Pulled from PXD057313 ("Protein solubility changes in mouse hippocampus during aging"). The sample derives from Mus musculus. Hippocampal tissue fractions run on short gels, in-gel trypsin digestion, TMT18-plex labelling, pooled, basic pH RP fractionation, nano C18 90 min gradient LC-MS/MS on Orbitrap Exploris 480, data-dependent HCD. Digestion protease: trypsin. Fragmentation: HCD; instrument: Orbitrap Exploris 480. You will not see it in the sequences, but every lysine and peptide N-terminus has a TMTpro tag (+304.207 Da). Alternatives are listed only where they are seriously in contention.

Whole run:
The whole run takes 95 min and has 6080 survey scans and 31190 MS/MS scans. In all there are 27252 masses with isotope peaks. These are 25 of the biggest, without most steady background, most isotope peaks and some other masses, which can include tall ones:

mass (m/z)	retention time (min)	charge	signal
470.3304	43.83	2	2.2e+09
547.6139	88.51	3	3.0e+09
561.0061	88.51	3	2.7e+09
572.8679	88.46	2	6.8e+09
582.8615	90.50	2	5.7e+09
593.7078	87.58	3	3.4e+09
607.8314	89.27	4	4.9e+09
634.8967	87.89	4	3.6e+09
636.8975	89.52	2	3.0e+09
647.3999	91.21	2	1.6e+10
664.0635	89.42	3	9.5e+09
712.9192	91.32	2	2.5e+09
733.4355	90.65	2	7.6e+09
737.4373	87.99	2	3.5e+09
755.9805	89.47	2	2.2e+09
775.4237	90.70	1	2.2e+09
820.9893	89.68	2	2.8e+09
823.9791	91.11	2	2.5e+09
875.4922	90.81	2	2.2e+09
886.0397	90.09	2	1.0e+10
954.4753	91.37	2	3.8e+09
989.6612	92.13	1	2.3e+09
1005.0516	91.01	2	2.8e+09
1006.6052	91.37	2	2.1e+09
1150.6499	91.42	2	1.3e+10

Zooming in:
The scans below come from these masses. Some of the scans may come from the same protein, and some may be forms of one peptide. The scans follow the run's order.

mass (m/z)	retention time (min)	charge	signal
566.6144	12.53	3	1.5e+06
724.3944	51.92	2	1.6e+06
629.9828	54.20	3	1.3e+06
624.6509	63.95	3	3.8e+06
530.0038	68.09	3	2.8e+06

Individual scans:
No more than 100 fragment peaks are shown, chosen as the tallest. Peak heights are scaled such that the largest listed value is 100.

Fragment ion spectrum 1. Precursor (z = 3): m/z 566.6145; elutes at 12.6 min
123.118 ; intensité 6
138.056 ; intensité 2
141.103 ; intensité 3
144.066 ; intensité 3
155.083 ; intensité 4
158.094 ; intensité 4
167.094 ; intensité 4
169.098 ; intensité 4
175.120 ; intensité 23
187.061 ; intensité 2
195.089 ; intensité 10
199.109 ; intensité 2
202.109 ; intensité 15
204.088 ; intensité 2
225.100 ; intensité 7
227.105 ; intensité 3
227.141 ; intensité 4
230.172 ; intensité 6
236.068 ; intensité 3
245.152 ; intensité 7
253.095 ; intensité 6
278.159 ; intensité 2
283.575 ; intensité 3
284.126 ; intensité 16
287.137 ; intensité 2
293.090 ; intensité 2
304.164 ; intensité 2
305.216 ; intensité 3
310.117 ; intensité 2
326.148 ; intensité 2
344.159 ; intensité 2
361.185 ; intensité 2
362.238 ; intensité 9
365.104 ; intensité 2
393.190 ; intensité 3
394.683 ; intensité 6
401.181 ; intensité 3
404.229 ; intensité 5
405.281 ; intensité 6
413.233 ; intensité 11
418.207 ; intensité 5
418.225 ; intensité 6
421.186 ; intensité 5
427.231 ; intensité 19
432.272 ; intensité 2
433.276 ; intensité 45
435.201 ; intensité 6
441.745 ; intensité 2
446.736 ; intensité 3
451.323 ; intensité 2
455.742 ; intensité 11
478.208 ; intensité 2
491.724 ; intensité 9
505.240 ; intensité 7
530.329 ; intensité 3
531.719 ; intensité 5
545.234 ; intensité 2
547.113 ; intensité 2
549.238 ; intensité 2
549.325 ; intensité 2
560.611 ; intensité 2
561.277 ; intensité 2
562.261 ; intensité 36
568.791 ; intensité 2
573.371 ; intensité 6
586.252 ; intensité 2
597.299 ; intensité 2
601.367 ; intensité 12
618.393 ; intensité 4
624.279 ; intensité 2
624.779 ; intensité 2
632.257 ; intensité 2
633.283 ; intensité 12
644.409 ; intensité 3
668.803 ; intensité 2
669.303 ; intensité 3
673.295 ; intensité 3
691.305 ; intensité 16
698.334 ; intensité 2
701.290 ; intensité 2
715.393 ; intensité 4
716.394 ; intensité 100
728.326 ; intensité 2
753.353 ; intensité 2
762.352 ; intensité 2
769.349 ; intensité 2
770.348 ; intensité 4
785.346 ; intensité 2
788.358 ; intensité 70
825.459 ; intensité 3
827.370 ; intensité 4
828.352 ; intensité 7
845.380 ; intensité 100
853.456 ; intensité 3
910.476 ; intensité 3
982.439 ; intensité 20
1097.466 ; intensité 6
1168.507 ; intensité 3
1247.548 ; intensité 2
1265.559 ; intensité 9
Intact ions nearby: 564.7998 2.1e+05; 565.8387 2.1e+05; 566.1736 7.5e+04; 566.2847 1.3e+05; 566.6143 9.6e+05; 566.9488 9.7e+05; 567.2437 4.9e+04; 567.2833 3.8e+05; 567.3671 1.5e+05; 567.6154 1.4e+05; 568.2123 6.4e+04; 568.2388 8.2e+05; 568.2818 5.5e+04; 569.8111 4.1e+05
Peak annotations:
  175.12 y1
  304.16 y2
  361.19 y3
  418.21 y4
  505.24 y5
  562.26 y6
  691.31 y7
  788.36 y8
  394.68 y8²⁺
  845.38 y9
  982.44 y10
  491.72 y10²⁺
  1097.47 y11
  549.24 y11²⁺
  1168.51 y12
  1265.56 y13
  633.28 y13²⁺
  668.80 y14²⁺
  362.24 b1
  433.28 b2
  530.33 b3
  601.37 b4
  716.39 b5
  853.46 b6
  427.23 b6²⁺
  910.48 b7
  455.74 b7²⁺
  568.79 b9²⁺
  597.30 b10²⁺
  158.09 y1-NH3
  287.14 y2-NH3
  344.16 y3-NH3
  401.18 y4-NH3
  545.23 y6-NH3
  673.30 y7-H2O
  770.35 y8-H2O
  827.37 y9-H2O
  828.35 y9-NH3
  1247.55 y13-H2O
  624.28 y13-H2O²⁺
  418.23 b6-H2O²⁺
  446.74 b7-H2O²⁺
  753.35 b14-H2O²⁺
  405.28 a2
  573.37 a4
  825.46 a6
  560.61 parent-H2O³⁺
  141.10 int(AP-CO)
  155.08 int(GP)
  167.09 int(HG-CO)
  169.10 int(AP)
  195.09 int(HG)
  199.11 int(PE-CO)
  225.10 int(DH-CO)
  227.11 int(PE)
  253.10 int(DH)
  284.13 int(PAD)
  310.12 int(DHG)
  421.19 int(PADH)
  478.21 int(PADHG)
  305.22 whole tag
  624.78 y13-H2O²⁺ iso1
  669.30 y14²⁺ iso1
Call: GAPADHGPEGSGGER, high

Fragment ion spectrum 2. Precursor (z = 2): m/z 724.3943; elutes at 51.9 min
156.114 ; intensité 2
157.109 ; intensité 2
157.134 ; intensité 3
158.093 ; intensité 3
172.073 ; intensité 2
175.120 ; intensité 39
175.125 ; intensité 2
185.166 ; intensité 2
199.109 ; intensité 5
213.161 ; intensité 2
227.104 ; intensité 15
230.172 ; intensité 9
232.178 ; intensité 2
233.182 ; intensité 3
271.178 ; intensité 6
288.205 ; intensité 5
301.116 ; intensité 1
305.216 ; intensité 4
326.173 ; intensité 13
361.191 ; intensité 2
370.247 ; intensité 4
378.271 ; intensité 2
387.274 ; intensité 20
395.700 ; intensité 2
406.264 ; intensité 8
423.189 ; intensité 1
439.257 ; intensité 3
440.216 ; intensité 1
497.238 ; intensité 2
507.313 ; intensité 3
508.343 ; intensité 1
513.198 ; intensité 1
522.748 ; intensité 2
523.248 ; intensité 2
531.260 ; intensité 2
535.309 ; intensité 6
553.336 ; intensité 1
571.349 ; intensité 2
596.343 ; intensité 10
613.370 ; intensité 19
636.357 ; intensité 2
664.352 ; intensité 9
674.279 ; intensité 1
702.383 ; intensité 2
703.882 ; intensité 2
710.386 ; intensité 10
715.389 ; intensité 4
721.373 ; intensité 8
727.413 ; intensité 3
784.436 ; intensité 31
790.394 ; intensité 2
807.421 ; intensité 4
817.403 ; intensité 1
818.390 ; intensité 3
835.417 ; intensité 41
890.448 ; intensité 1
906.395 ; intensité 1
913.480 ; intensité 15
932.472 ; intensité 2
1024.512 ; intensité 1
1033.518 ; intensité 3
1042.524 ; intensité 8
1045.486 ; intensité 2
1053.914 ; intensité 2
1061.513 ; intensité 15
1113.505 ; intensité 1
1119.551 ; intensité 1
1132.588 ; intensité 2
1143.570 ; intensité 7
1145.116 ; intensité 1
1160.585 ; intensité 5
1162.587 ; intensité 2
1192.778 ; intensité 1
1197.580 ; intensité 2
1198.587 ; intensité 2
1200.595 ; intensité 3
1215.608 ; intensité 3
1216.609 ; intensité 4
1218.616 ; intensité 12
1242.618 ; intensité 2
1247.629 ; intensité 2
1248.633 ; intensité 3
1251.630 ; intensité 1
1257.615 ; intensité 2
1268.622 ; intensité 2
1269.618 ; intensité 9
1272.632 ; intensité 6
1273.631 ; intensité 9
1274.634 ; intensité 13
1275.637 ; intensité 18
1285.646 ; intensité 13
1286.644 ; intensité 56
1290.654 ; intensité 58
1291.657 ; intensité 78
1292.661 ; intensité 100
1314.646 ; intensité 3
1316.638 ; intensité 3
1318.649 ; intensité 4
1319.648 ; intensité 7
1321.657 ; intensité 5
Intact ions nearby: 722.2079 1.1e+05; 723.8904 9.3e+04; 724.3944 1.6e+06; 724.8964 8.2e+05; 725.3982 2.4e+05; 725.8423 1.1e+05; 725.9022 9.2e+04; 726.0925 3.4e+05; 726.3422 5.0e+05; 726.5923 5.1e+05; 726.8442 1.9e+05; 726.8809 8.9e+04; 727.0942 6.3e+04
Peak annotations:
  175.12 y1
  288.21 y2
  387.27 y3
  613.37 y5
  727.41 y6
  784.44 y7
  913.48 y8
  1042.52 y9
  406.26 b1
  535.31 b2
  664.35 b3
  721.37 b4
  835.42 b5
  932.47 b6
  1061.51 b7
  1160.59 b8
  157.11 y1-H2O
  158.09 y1-NH3
  271.18 y2-NH3
  370.25 y3-NH3
  596.34 y5-NH3
  710.39 y6-NH3
  1024.51 y9-H2O
  817.40 b5-H2O
  818.39 b5-NH3
  378.27 a1
  507.31 a2
  636.36 a3
  807.42 a5
  1033.52 a7
  1132.59 a8
  715.39 parent-H2O²⁺
  301.12 int(EGN)
  326.17 int(PEV)
  439.26 int(PEVL)
  440.22 int(NPEV)
  305.22 whole tag
Call: TEEGNPEVLR, high

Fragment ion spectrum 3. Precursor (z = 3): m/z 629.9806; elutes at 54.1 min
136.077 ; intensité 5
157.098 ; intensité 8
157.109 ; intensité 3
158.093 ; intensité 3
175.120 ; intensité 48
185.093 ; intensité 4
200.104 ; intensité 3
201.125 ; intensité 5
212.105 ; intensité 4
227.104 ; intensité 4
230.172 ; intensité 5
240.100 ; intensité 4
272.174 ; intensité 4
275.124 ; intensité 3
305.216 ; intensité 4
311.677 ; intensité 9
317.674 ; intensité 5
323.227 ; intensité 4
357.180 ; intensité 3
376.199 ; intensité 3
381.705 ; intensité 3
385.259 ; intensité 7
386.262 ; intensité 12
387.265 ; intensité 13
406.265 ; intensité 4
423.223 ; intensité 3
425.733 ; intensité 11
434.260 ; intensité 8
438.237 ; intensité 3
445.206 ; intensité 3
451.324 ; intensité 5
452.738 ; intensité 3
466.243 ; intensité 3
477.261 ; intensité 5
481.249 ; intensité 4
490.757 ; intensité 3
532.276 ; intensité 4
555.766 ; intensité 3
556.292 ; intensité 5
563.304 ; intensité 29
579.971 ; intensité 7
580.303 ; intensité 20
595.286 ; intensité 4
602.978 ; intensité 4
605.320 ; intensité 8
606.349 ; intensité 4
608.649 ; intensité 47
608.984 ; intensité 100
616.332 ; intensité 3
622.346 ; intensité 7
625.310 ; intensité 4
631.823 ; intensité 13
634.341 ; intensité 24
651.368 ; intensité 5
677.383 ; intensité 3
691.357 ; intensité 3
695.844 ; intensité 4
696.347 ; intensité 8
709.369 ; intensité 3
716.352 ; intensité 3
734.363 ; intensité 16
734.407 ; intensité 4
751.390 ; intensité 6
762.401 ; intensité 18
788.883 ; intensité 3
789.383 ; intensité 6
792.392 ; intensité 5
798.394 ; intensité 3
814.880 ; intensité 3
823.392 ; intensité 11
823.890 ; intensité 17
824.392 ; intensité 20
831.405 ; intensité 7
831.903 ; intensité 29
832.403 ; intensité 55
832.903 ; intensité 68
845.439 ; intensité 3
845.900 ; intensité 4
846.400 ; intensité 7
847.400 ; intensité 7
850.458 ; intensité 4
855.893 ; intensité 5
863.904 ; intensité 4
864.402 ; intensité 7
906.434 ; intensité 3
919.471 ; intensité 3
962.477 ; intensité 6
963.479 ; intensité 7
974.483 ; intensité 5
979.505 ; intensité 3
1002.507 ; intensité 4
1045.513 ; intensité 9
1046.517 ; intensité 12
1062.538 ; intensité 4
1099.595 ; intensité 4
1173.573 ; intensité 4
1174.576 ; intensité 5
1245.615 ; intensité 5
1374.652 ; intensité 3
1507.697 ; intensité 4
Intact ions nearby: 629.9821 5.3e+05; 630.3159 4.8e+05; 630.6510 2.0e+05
Peak annotations:
  175.12 y1
  622.35 y4
  311.68 y4²⁺
  751.39 y5
  376.20 y5²⁺
  850.46 y6
  425.73 y6²⁺
  979.51 y7
  434.26 b1
  563.30 b2
  634.34 b3
  762.40 b4
  157.11 y1-H2O
  158.09 y1-NH3
  477.26 y3-NH3
  605.32 y4-NH3
  734.36 y5-NH3
  962.48 y7-NH3
  481.25 y7-H2O²⁺
  1062.54 y8-CH4SO
  616.33 b3-H2O
  845.44 b5-CH4SO
  974.48 b6-CH4SO
  406.27 a1
  606.35 a3
  734.41 a4
  608.65 parent-CH4SO³⁺
  357.18 int(VEQ)
  136.08 imm(Y)
  305.22 whole tag
  608.98 parent-CH4SO³⁺ iso1
  963.48 y7-NH3 iso1
Call: EEAQM[Oxidation]EVEQYRR, high

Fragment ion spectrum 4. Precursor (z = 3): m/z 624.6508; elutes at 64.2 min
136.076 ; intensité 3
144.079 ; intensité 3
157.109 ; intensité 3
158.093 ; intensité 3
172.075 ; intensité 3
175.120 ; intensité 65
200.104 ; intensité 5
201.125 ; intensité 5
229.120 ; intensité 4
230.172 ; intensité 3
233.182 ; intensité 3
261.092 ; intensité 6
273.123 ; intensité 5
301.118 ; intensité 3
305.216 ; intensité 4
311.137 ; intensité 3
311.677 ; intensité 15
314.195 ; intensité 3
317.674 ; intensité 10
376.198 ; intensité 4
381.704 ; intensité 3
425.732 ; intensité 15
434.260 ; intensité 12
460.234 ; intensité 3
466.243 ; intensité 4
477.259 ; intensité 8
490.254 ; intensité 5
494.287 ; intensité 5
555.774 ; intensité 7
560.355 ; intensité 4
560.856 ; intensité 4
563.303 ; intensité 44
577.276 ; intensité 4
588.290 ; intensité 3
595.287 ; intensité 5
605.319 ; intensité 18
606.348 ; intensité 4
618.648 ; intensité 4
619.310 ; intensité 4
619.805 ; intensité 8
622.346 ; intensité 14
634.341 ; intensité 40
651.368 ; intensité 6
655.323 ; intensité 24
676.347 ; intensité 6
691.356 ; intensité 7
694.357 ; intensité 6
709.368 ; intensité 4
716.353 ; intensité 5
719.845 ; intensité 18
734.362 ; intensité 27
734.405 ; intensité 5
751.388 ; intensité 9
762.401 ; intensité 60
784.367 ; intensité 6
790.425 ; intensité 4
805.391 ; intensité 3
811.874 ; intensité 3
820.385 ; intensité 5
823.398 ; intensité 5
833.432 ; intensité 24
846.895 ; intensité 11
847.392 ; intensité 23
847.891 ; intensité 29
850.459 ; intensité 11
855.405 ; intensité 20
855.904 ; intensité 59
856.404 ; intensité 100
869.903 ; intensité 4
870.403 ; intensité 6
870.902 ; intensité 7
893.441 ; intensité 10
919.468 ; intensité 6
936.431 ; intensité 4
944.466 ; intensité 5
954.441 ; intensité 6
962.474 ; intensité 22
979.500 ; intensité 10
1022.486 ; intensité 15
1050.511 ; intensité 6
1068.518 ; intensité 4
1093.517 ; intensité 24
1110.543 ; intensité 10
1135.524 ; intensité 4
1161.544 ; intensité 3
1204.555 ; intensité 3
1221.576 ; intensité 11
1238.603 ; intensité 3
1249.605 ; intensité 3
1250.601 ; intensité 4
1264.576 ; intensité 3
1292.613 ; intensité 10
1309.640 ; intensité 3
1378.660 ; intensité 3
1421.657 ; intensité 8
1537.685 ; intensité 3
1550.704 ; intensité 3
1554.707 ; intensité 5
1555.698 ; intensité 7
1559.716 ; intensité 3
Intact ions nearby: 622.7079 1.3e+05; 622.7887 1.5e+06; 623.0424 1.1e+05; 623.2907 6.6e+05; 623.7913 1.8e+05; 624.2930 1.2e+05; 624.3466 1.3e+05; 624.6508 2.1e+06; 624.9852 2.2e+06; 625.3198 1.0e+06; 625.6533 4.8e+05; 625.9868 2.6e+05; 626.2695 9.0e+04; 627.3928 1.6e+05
Against scan 3, this peptide measures about 15.99 Da lighter. Recurring here: that scan's y1, y4, y4²⁺, y5, y5²⁺, y6, y6²⁺ and y7.
Peak annotations:
  175.12 y1
  494.29 y3
  622.35 y4
  311.68 y4²⁺
  751.39 y5
  376.20 y5²⁺
  850.46 y6
  425.73 y6²⁺
  979.50 y7
  490.25 y7²⁺
  1110.54 y8
  555.77 y8²⁺
  1238.60 y9
  619.81 y9²⁺
  1309.64 y10
  655.32 y10²⁺
  719.85 y11²⁺
  434.26 b1
  563.30 b2
  634.34 b3
  762.40 b4
  893.44 b5
  1022.49 b6
  1250.60 b8
  1378.66 b9
  157.11 y1-H2O
  158.09 y1-NH3
  314.20 y2-NH3
  477.26 y3-NH3
  605.32 y4-NH3
  734.36 y5-NH3
  833.43 y6-NH3
  962.47 y7-NH3
  1093.52 y8-NH3
  1221.58 y9-NH3
  1292.61 y10-NH3
  1421.66 y11-NH3
  606.35 a3
  734.41 a4
  618.65 parent-H2O³⁺
  200.10 int(AQ)
  201.13 int(EV-CO)
  229.12 int(EV)
  261.09 int(ME)
  577.28 int(EQYR)
  136.08 imm(Y)
  305.22 whole tag
Call: EEAQMEVEQYRR, high

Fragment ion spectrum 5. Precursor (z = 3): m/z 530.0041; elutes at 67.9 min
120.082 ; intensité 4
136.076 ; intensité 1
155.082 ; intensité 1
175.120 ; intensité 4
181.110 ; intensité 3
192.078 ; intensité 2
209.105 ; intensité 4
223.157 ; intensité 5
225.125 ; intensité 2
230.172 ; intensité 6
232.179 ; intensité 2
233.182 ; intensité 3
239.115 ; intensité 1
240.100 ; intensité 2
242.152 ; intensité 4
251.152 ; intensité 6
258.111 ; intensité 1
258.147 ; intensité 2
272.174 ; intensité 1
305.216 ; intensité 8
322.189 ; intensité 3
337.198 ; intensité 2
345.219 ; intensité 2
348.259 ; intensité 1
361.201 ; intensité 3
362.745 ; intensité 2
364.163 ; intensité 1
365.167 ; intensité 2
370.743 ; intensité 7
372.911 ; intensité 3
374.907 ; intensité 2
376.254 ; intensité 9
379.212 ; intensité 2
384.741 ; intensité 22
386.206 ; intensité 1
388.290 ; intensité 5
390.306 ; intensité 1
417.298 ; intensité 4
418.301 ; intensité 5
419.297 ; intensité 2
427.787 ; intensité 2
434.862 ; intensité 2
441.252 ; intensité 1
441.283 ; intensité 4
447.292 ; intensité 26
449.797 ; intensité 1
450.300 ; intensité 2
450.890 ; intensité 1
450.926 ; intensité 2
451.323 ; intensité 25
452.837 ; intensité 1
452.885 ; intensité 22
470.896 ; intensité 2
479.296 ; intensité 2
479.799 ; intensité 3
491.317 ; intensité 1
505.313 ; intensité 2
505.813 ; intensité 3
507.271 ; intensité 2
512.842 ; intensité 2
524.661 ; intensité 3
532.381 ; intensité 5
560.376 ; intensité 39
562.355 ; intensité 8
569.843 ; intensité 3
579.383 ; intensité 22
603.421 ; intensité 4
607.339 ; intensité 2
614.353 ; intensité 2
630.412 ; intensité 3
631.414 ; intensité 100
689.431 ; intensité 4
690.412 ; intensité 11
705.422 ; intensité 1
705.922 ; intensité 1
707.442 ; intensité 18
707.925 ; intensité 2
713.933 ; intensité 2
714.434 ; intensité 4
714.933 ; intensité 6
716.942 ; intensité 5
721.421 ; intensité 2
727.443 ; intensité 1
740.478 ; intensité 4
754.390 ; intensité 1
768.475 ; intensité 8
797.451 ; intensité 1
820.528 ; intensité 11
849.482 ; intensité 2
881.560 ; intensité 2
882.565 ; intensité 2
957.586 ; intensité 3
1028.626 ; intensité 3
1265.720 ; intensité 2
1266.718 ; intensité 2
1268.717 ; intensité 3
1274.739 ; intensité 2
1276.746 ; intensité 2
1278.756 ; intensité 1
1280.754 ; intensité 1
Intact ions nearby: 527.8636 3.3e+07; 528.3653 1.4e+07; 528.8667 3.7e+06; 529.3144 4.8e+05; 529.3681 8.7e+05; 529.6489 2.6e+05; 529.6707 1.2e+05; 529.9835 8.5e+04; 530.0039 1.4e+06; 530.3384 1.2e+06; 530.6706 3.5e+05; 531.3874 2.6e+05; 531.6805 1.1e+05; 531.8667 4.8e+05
Peak annotations:
  451.32 y1
  579.38 y2
  707.44 y3
  820.53 y4
  957.59 y5
  479.30 y5²⁺
  1028.63 y6
  376.25 b1
  447.29 b2
  560.38 b3
  631.41 b4
  768.48 b5
  384.74 b5²⁺
  881.56 b6
  441.28 b6²⁺
  505.31 b7²⁺
  562.36 y2-NH3
  689.43 y3-H2O
  690.41 y3-NH3
  348.26 a1
  419.30 a2
  532.38 a3
  603.42 a4
  740.48 a5
  181.11 int(AH-CO)
  209.11 int(AH)
  223.16 int(HL-CO)
  242.15 int(LQ)
  251.15 int(HL)
  322.19 int(IAH)
  379.21 int(HLQ)
  507.27 int(HLQQ)
  305.22 whole tag
  882.57 b6 iso1
Call: AAIAHLQQK, high

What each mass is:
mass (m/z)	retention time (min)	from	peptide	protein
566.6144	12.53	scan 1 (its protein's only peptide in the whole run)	GAPADHGPEGSGGER	Sec62 (rests on one peptide)
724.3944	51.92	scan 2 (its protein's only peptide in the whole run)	TEEGNPEVLR	Sos1 (rests on one peptide)
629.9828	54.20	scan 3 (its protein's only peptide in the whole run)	EEAQM[Oxidation]EVEQYRR	Atp6v1g2 (rests on one peptide)
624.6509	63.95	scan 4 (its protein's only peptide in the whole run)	EEAQMEVEQYRR	Atp6v1g2 (rests on one peptide)
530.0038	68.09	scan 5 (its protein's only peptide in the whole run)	AAIAHLQQK	Tmcc1 (rests on one peptide)